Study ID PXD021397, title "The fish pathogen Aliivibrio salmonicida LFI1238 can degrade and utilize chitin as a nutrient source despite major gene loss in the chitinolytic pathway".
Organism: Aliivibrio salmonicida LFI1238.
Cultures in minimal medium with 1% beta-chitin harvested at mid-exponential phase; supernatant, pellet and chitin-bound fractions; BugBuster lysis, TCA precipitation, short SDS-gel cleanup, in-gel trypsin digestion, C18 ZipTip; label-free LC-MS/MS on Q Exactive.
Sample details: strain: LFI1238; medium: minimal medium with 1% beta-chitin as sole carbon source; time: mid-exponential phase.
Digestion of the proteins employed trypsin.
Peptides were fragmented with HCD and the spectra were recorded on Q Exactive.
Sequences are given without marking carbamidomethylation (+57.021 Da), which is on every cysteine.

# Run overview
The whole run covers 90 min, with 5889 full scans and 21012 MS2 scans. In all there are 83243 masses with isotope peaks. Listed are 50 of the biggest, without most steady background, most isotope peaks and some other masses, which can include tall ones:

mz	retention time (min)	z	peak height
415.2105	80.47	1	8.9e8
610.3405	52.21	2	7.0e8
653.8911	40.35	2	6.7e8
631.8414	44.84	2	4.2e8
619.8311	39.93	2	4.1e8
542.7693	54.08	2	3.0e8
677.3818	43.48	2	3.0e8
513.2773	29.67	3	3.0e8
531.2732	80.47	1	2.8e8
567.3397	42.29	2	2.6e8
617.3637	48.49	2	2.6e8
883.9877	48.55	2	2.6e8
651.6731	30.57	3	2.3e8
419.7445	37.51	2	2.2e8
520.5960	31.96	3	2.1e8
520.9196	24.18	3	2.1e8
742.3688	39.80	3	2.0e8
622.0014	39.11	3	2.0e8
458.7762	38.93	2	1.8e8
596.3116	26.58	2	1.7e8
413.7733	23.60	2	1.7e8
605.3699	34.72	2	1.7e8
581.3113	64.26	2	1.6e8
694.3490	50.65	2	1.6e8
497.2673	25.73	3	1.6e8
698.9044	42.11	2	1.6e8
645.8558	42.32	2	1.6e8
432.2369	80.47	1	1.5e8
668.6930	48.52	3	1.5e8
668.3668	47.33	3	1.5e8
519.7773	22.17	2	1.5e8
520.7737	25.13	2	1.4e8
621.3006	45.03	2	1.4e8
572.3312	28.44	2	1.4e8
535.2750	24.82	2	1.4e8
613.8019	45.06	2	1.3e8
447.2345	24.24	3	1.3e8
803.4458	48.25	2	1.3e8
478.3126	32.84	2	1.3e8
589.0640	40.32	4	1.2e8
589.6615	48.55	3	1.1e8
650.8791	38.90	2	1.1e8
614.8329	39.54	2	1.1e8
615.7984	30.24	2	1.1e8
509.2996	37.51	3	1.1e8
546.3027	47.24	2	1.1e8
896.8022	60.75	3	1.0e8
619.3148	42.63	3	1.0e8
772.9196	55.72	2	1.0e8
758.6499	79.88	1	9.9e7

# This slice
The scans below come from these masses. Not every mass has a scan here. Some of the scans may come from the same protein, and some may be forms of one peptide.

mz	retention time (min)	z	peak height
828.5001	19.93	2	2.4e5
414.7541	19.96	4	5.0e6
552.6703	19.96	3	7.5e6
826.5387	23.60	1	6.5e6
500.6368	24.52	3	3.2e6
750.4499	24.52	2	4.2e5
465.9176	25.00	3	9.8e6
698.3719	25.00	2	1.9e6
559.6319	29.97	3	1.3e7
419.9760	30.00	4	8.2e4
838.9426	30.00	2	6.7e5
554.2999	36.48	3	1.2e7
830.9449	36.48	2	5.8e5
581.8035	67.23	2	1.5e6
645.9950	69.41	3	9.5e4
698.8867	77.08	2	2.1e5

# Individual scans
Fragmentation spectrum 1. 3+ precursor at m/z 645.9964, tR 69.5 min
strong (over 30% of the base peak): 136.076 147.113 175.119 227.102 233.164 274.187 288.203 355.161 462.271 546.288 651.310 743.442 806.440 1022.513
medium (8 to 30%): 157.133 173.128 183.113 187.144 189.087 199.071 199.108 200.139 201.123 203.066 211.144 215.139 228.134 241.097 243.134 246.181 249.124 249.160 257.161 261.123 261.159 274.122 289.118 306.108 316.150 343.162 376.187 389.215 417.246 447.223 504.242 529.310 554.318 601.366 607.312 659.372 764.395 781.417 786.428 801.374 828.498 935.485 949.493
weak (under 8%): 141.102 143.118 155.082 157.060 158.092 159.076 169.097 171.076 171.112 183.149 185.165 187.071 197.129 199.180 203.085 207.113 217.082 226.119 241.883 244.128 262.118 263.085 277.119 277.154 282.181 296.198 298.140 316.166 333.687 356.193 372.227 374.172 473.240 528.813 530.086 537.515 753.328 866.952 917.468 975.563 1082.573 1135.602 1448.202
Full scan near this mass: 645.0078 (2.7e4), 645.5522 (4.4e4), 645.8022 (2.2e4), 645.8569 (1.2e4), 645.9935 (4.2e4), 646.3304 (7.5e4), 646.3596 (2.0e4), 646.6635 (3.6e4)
Assigned peaks: 175.119 = y1 +R, 288.203 = y2 +L, 417.246 = y3 +E, 546.288 = y4 +E, 659.372 = y5 +L, 806.440 = y6 +F, 935.485 = y7 +E, 1022.513 = y8 +S, 1135.602 = y9 +I, 261.159 = b2 +FI, 376.187 = b3 +D, 447.223 = b4 +A, 801.374 = b7 +PEQ, 158.092 = y1-NH3, 917.468 = y7-H2O, 233.164 = a2, 298.140 = internal-APE, 355.161 = internal-PEQ
Assignment: FIDAPEQISEFLEELR
Conf.: 99%
Alternatives: none close
Source protein: Helicase (VSAL_I3047, B6EHF2)

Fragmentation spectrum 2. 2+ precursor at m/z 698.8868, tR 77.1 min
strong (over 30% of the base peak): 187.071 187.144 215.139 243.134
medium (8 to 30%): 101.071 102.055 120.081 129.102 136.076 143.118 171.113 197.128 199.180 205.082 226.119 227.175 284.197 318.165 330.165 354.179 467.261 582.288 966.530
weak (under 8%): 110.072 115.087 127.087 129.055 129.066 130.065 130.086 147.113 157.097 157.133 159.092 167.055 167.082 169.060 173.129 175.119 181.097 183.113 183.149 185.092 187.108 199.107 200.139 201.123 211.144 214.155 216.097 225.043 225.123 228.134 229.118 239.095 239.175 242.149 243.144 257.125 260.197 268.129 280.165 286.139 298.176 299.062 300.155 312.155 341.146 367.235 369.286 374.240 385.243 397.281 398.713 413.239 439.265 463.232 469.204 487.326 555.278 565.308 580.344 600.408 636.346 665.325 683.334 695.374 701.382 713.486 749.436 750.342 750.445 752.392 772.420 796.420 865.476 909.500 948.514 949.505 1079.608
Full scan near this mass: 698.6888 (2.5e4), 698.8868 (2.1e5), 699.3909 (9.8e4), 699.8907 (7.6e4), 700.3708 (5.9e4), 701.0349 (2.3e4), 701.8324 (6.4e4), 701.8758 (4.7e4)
Assigned peaks: 205.082 = y2 +EG, 318.165 = y3 +L, 215.139 = b2 +TL, 330.165 = b3 +D, 555.278 = b5 +PQ, 683.334 = b6 +Q, 796.420 = b7 +L, 909.500 = b8 +L, 966.530 = b9 +G, 1079.608 = b10 +L, 187.071 = y2-H2O, 300.155 = y3-H2O, 413.239 = y4-H2O, 197.128 = b2-H2O, 312.155 = b3-H2O, 665.325 = b6-H2O, 948.514 = b9-H2O, 949.505 = b9-NH3, 187.144 = a2, 284.197 = internal-LLG, 341.146 = internal-DPQ, 354.179 = internal-PQQ, 397.281 = internal-LLGL, 467.261 = internal-PQQL, 469.204 = internal-DPQQ, 580.344 = internal-PQQLL, 101.071 = Imm-Q, 102.055 = Imm-E
Assignment: TLDPQQLLGLLEG
Conf.: 99%
Alternatives: none close
Source protein: Helicase (VSAL_I3047, B6EHF2)

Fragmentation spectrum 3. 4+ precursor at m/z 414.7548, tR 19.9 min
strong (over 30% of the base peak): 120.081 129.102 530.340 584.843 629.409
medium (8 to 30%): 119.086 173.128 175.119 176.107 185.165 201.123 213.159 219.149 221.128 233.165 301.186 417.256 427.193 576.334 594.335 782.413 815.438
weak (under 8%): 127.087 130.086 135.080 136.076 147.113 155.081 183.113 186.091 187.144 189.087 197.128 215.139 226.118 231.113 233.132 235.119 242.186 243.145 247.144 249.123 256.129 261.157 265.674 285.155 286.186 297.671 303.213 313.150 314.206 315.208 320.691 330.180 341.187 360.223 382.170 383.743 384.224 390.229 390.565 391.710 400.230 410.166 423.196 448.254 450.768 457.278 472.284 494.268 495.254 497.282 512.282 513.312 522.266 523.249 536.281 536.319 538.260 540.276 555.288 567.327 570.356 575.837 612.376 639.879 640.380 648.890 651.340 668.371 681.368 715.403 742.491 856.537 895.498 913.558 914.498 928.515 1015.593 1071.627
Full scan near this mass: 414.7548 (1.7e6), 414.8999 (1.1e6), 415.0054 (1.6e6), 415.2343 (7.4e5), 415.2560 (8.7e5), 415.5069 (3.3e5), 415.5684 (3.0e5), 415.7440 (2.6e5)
Assigned peaks: 175.119 = y1 +R, 303.213 = y2 +K, 417.256 = y3 +N, 530.340 = y4 +I, 265.674 = y4++, 629.409 = y5 +V, 315.208 = y5++, 742.491 = y6 +I, 856.537 = y7 +N, 286.186 = y7+++, 913.558 = y8 +G, 457.278 = y8++, 1071.627 = y10 +GT, 536.319 = y10++, 584.843 = y11++ +P, 390.229 = y11+++, 648.890 = y12++ +K, 247.144 = b2 +VF, 400.230 = y3-NH3, 513.312 = y4-NH3, 612.376 = y5-NH3, 575.837 = y11-H2O++, 576.334 = y11-NH3++, 639.879 = y12-H2O++, 640.380 = y12-NH3++, 219.149 = a2, 127.087 = internal-PG-CO, 155.081 = internal-PG, 185.165 = internal-IV-CO, 213.159 = internal-IV, 242.186 = internal-IK, 243.145 = internal-NK, 256.129 = internal-PGT, 285.155 = internal-GNI, 313.150 = internal-PGTG, 384.224 = internal-KPGT, 427.193 = internal-PGTGN, 540.276 = internal-PGTGNI, 120.081 = Imm-F, 390.565 = y11+++ isotope
Assignment: VFIKPGTGNIVINKR
Conf.: 99%
Alternatives: none close
Source protein: Small ribosomal subunit protein uS9 (rpsI, B6ELJ4)
Probably co-isolated: FTVLTSPHVNK, charge 3, m/z 414.90; its peaks: 147.113 = y1, 249.123 = b2, 261.157 = y2, 360.223 = y3, 497.282 = y4, 594.335 = y5, 681.368 = y6, 782.413 = y7, 895.498 = y8

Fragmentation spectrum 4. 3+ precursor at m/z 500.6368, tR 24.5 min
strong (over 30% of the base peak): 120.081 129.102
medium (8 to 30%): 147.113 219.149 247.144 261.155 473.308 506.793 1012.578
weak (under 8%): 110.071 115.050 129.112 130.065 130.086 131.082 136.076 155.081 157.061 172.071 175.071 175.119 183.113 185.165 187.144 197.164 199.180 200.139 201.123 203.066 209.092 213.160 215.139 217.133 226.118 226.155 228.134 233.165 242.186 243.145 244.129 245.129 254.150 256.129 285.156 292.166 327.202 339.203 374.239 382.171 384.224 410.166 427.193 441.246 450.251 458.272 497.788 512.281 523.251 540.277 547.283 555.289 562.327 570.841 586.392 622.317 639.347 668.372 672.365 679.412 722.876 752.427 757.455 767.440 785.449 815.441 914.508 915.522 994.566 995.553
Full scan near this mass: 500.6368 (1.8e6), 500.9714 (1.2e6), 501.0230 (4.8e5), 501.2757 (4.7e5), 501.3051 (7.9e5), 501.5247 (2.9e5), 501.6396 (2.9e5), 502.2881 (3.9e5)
Against scan 3, this peptide measures about 156.10 Da lighter. Shared peaks include that scan's b2. Moved by the same mass: scan 3's y2 to 147.113 (y1 here), y3 to 261.155 (y2 here), y4 to 374.239 (y3 here), y5 to 473.308 (y4 here), y6 to 586.392 (y5 here).
Assigned peaks: 147.113 = y1 +K, 261.155 = y2 +N, 131.082 = y2++, 374.239 = y3 +I, 473.308 = y4 +V, 586.392 = y5 +I, 757.455 = y7 +GN, 915.522 = y9 +GT, 1012.578 = y10 +P, 506.793 = y10++, 570.841 = y11++ +K, 247.144 = b2 +VF, 914.508 = b9, 129.102 = y1-H2O, 130.086 = y1-NH3, 243.145 = y2-H2O, 244.129 = y2-NH3, 994.566 = y10-H2O, 995.553 = y10-NH3, 497.788 = y10-H2O++, 562.327 = y11-NH3++, 219.149 = a2, 155.081 = internal-PG, 172.071 = internal-GN, 185.165 = internal-IV-CO, 200.139 = internal-NI-CO, 213.160 = internal-IV, 226.155 = internal-KP, 228.134 = internal-NI, 242.186 = internal-IK, 256.129 = internal-PGT, 285.156 = internal-GNI, 327.202 = internal-NIV, 384.224 = internal-KPGT, 427.193 = internal-PGTGN, 540.277 = internal-PGTGNI, 120.081 = Imm-F
Assignment: VFIKPGTGNIVINK
Conf.: 99%
Alternatives: none close
Source protein: Small ribosomal subunit protein uS9 (rpsI, B6ELJ4)

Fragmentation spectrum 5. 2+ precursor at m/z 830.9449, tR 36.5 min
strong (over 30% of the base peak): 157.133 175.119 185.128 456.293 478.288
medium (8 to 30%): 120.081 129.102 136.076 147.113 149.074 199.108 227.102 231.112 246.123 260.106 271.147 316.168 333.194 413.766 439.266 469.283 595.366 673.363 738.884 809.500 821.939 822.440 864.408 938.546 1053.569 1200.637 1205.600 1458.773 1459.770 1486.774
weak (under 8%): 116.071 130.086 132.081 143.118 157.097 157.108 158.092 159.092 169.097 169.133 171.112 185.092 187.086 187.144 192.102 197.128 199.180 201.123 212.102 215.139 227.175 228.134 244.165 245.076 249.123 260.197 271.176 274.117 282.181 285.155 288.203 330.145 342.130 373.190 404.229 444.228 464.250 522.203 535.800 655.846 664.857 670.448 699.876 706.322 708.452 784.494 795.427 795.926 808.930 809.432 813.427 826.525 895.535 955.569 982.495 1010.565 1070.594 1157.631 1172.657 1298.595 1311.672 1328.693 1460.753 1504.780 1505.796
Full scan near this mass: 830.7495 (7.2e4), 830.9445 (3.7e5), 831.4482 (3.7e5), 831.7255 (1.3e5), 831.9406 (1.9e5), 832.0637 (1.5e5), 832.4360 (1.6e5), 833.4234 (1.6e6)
Assigned peaks: 175.119 = y1 +R, 288.203 = y2 +L, 456.293 = y4 +PA, 826.525 = y7 +TLR, 413.766 = y7++, 955.569 = y8 +E, 478.288 = y8++, 1070.594 = y9 +D, 535.800 = y9++, 673.363 = y11++ +QF, 738.884 = y12++ +M, 795.427 = y13++ +L, 185.128 = b2 +AL, 316.168 = b3 +M, 444.228 = b4 +Q, 706.322 = b6 +FD, 1205.600 = b10, 1486.774 = b13 +PAL, 157.108 = y1-H2O, 158.092 = y1-NH3, 271.176 = y2-NH3, 439.266 = y4-NH3, 595.366 = y5-NH3, 708.452 = y6-NH3, 809.500 = y7-NH3, 938.546 = y8-NH3, 469.283 = y8-H2O++, 1053.569 = y9-NH3, 1200.637 = y10-NH3, 1328.693 = y11-NH3, 664.857 = y11-NH3++, 157.133 = a2, 1458.773 = a13, 821.939 = precursor-H2O++, 169.097 = internal-PA, 187.144 = internal-TL-CO, 197.128 = internal-TL-H2O, 215.139 = internal-TL, 245.076 = internal-DE, 260.106 = internal-MQ, 282.181 = internal-PAL, 373.190 = internal-LMQ, 522.203 = internal-MQFD, 120.081 = Imm-F, 795.926 = y13++ isotope, 822.440 = precursor-H2O++ isotope, 1459.770 = a13 isotope
Assignment: ALMQFDETLRPALR
Conf.: 99%
Alternatives: none close
Source protein: Small ribosomal subunit protein uS9 (rpsI, B6ELJ4)

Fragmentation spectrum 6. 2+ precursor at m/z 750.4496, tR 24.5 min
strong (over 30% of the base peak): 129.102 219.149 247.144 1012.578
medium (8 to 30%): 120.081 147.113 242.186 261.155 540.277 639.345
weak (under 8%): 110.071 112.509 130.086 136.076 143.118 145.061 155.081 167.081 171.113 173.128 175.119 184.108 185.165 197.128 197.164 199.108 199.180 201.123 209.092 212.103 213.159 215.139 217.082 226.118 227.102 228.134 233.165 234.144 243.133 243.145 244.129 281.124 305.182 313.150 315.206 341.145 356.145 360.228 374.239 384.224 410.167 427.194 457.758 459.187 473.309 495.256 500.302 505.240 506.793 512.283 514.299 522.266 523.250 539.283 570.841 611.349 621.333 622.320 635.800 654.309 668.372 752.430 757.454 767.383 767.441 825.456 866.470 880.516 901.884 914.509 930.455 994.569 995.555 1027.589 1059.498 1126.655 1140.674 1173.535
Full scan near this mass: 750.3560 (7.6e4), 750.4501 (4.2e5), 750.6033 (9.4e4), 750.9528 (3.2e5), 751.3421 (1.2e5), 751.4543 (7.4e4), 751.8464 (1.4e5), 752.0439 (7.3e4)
Same neutral mass as scan 4, at another charge and at about the same time. Recurring here: that scan's y1, y2, y3, y4, y7, y10, y10++ and y11++.
Assigned peaks: 147.113 = y1 +K, 261.155 = y2 +N, 374.239 = y3 +I, 473.309 = y4 +V, 757.454 = y7 +GNI, 1012.578 = y10 +PGT, 506.793 = y10++, 1140.674 = y11 +K, 570.841 = y11++, 247.144 = b2 +VF, 360.228 = b3 +I, 914.509 = b9, 457.758 = b9++, 1027.589 = b10 +I, 514.299 = b10++, 1126.655 = b11 +V, 129.102 = y1-H2O, 130.086 = y1-NH3, 243.145 = y2-H2O, 244.129 = y2-NH3, 994.569 = y10-H2O, 995.555 = y10-NH3, 219.149 = a2, 155.081 = internal-PG, 185.165 = internal-IV-CO, 213.159 = internal-IV, 228.134 = internal-NI, 242.186 = internal-IK, 313.150 = internal-PGTG, 384.224 = internal-KPGT, 427.194 = internal-PGTGN, 540.277 = internal-PGTGNI, 120.081 = Imm-F
Assignment: VFIKPGTGNIVINK
Conf.: 99%
Alternatives: none close
Source protein: Small ribosomal subunit protein uS9 (rpsI, B6ELJ4)
Probably co-isolated: SGSPNEYIDYAASK, charge 2, m/z 751.34; its peaks: 145.061 = b2, 234.144 = y2, 305.182 = y3, 539.283 = y5, 654.309 = y6, 930.455 = y8, 1059.498 = y9, 1173.535 = y10

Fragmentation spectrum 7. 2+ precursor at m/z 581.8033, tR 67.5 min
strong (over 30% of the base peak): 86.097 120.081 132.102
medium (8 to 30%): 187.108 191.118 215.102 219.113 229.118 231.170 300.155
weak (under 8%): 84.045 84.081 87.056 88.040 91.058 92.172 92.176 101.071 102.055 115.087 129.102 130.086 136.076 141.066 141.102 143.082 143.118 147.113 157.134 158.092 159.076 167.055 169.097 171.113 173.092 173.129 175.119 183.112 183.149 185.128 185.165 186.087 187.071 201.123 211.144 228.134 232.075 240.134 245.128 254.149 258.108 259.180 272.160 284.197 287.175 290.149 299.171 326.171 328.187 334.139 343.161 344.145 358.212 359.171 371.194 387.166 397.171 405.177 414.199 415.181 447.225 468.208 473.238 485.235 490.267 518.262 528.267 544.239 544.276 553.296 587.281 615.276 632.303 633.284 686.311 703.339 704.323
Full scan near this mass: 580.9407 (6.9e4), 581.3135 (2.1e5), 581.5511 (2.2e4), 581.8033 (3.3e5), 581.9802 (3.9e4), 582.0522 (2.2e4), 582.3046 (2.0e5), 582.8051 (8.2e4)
Assigned peaks: 147.113 = y1 +K, 229.118 = b2 +DL, 300.155 = b3 +A, 414.199 = b4 +N, 129.102 = y1-H2O, 130.086 = y1-NH3, 397.171 = b4-NH3, 88.040 = a1, 201.123 = a2, 272.160 = a3, 299.171 = internal-LAN, 84.045 = Imm-E-H2O, 84.081 = Imm-K-NH3, 86.097 = Imm-L/I, 87.056 = Imm-N, 102.055 = Imm-E
Assignment: DLANEKHHAK
Conf.: 30%
Alternatives: none close
Source protein: Helicase (VSAL_I3047, B6EHF2), if the peptide is right
Probably co-isolated: AFADLNAIDVL, charge 2, m/z 581.31; its peaks: 132.102 = y1, 219.113 = b2, 231.170 = y2, 290.149 = b3, 405.177 = b4, 518.262 = b5, 632.303 = b6, 703.339 = b7

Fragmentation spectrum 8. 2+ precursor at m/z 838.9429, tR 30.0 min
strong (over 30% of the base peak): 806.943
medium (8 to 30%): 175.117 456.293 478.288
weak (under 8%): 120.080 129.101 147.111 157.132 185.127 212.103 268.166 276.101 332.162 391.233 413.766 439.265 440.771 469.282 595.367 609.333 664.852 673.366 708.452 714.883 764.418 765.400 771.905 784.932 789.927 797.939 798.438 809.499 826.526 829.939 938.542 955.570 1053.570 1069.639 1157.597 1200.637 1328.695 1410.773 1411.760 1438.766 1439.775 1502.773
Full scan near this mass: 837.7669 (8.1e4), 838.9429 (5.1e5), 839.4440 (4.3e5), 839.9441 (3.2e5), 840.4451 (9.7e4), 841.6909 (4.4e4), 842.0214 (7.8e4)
Compared with scan 5, this peptide measures about 16.00 Da heavier. Shared peaks include scan 5's b2, y1, y4, y7, y7++, y8, y8++ and y11++. Moved by the same mass: scan 5's b3 to 332.162, b13 to 1502.773.
Assigned peaks: 175.117 = y1 +R, 456.293 = y4 +PAL, 826.526 = y7 +TLR, 413.766 = y7++, 955.570 = y8 +E, 478.288 = y8++, 609.333 = y10++ +FD, 673.366 = y11++ +Q, 185.127 = b2 +AL, 332.162 = b3 +M[Oxidation], 1502.773 = b13, 439.265 = y4-NH3, 595.367 = y5-NH3, 708.452 = y6-NH3, 809.499 = y7-NH3, 938.542 = y8-NH3, 469.282 = y8-H2O++, 1053.570 = y9-NH3, 1200.637 = y10-NH3, 1328.695 = y11-NH3, 664.852 = y11-NH3++, 268.166 = b3-CH4SO, 1157.597 = b10-CH4SO, 1438.766 = b13-CH4SO, 157.132 = a2, 806.943 = precursor-CH4SO++, 829.939 = precursor-H2O++, 120.080 = Imm-F, 1439.775 = b13-CH4SO isotope
Assignment: ALM[Oxidation]QFDETLRPALR
Conf.: 99%
Alternatives: none close
Source protein: Small ribosomal subunit protein uS9 (rpsI, B6ELJ4)

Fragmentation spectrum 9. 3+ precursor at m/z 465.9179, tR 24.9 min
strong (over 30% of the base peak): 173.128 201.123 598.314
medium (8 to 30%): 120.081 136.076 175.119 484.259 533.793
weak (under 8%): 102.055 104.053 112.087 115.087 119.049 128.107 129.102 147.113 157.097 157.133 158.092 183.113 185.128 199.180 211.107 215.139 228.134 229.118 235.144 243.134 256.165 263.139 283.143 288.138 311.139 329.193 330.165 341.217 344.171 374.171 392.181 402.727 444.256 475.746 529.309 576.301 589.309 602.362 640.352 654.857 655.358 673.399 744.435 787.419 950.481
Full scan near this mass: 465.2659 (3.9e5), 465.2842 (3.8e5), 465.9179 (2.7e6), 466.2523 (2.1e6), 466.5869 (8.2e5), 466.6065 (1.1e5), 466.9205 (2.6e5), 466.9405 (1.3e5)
Assigned peaks: 175.119 = y1 +R, 444.256 = y4 +PTA, 329.193 = y6++ +GR, 402.727 = y7++ +F, 484.259 = y8++ +Y, 533.793 = y9++ +V, 598.314 = y10++ +E, 654.857 = y11++ +L, 201.123 = b2 +SL, 330.165 = b3 +E, 158.092 = y1-NH3, 640.352 = y6-NH3, 787.419 = y7-NH3, 950.481 = y8-NH3, 475.746 = y8-NH3++, 589.309 = y10-H2O++, 183.113 = b2-H2O, 173.128 = a2, 211.107 = internal-EV-H2O, 215.139 = internal-LE-CO, 229.118 = internal-EV, 235.144 = internal-VY-CO, 243.134 = internal-LE, 263.139 = internal-VY, 283.143 = internal-YF-CO, 311.139 = internal-YF, 374.171 = internal-EVY-H2O, 392.181 = internal-EVY, 102.055 = Imm-E, 112.087 = Imm-R-NH3, 120.081 = Imm-F, 136.076 = Imm-Y, 655.358 = y11++ isotope
Assignment: SLEVYFGRPTAR
Conf.: 99%
Alternatives: none close
Source protein: Small ribosomal subunit protein uS9 (rpsI, B6ELJ4)
Probably co-isolated: ALAASINLR, charge 2, m/z 464.78; its peaks: 185.128 = b2, 256.165 = b3, 602.362 = y5, 673.399 = y6, 744.435 = y7

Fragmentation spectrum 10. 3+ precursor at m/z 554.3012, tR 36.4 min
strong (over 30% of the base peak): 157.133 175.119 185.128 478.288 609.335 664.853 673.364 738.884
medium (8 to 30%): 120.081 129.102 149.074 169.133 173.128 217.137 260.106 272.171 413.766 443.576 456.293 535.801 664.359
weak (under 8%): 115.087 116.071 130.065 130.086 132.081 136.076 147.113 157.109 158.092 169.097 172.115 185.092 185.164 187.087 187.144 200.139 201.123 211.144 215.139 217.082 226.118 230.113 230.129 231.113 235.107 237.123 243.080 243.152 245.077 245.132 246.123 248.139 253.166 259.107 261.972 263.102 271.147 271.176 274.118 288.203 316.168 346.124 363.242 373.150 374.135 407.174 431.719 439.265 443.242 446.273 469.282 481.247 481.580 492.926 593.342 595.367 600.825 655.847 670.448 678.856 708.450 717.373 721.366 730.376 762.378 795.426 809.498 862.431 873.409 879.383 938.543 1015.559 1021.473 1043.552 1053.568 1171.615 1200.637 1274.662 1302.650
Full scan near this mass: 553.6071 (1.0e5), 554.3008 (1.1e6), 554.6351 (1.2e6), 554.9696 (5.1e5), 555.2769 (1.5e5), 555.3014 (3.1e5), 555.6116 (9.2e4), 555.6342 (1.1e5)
The same neutral mass as scan 5, in a different charge state and at about the same time. The peaks in common include that scan's y2, y4, y7++, y8++, y9++, y11++, y12++ and y13++.
Assigned peaks: 175.119 = y1 +R, 288.203 = y2 +L, 456.293 = y4 +PA, 363.242 = y6++ +LR, 413.766 = y7++ +T, 478.288 = y8++ +E, 535.801 = y9++ +D, 609.335 = y10++ +F, 673.364 = y11++ +Q, 738.884 = y12++ +M, 492.926 = y12+++, 795.426 = y13++ +L, 185.128 = b2 +AL, 316.168 = b3 +M, 1302.650 = b11, 157.109 = y1-H2O, 158.092 = y1-NH3, 271.176 = y2-NH3, 439.265 = y4-NH3, 595.367 = y5-NH3, 708.450 = y6-NH3, 809.498 = y7-NH3, 938.543 = y8-NH3, 469.282 = y8-H2O++, 1053.568 = y9-NH3, 1200.637 = y10-NH3, 600.825 = y10-NH3++, 664.359 = y11-H2O++, 664.853 = y11-NH3++, 730.376 = y12-NH3++, 157.133 = a2, 1274.662 = a11, 169.097 = internal-PA, 187.144 = internal-TL-CO, 215.139 = internal-TL, 217.082 = internal-DE-CO, 217.137 = internal-LM-CO, 235.107 = internal-FD-CO, 245.077 = internal-DE, 245.132 = internal-LM, 260.106 = internal-MQ, 263.102 = internal-FD, 346.124 = internal-DET, 407.174 = internal-MQF, 120.081 = Imm-F
Assignment: ALMQFDETLRPALR
Conf.: 99%
Alternatives: none close
Source protein: Small ribosomal subunit protein uS9 (rpsI, B6ELJ4)

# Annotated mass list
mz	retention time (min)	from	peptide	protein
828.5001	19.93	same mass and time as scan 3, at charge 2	VFIKPGTGNIVINKR	rpsI
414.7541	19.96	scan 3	VFIKPGTGNIVINKR	rpsI
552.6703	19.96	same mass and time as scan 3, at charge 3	VFIKPGTGNIVINKR	rpsI
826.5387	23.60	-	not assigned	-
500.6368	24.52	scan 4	VFIKPGTGNIVINK	rpsI
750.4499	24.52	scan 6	VFIKPGTGNIVINK	rpsI
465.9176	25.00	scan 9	SLEVYFGRPTAR	rpsI
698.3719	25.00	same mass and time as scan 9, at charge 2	SLEVYFGRPTAR	rpsI
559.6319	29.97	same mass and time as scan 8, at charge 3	ALM[Oxidation]QFDETLRPALR	rpsI
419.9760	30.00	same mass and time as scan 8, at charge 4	ALM[Oxidation]QFDETLRPALR	rpsI
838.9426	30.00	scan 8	ALM[Oxidation]QFDETLRPALR	rpsI
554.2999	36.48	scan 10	ALMQFDETLRPALR	rpsI
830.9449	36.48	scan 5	ALMQFDETLRPALR	rpsI
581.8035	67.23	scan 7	DLANEKHHAK (only a guess)	Helicase (B6EHF2), if the peptide is right
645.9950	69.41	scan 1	FIDAPEQISEFLEELR	Helicase (B6EHF2)
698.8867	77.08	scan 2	TLDPQQLLGLLEG	Helicase (B6EHF2)

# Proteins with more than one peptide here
- Scans 1 and 2: 2 peptides of Helicase (VSAL_I3047, B6EHF2). These scans cover residues 551-566 and 1272-1284 of its 1284 residues. Scan 7 may belong here too.
- Scans 3, 4, 5, 6, 8, 9 and 10: 4 peptides of Small ribosomal subunit protein uS9 (rpsI, B6ELJ4). These scans cover residues 19-45 and 86-99 of its 130 residues.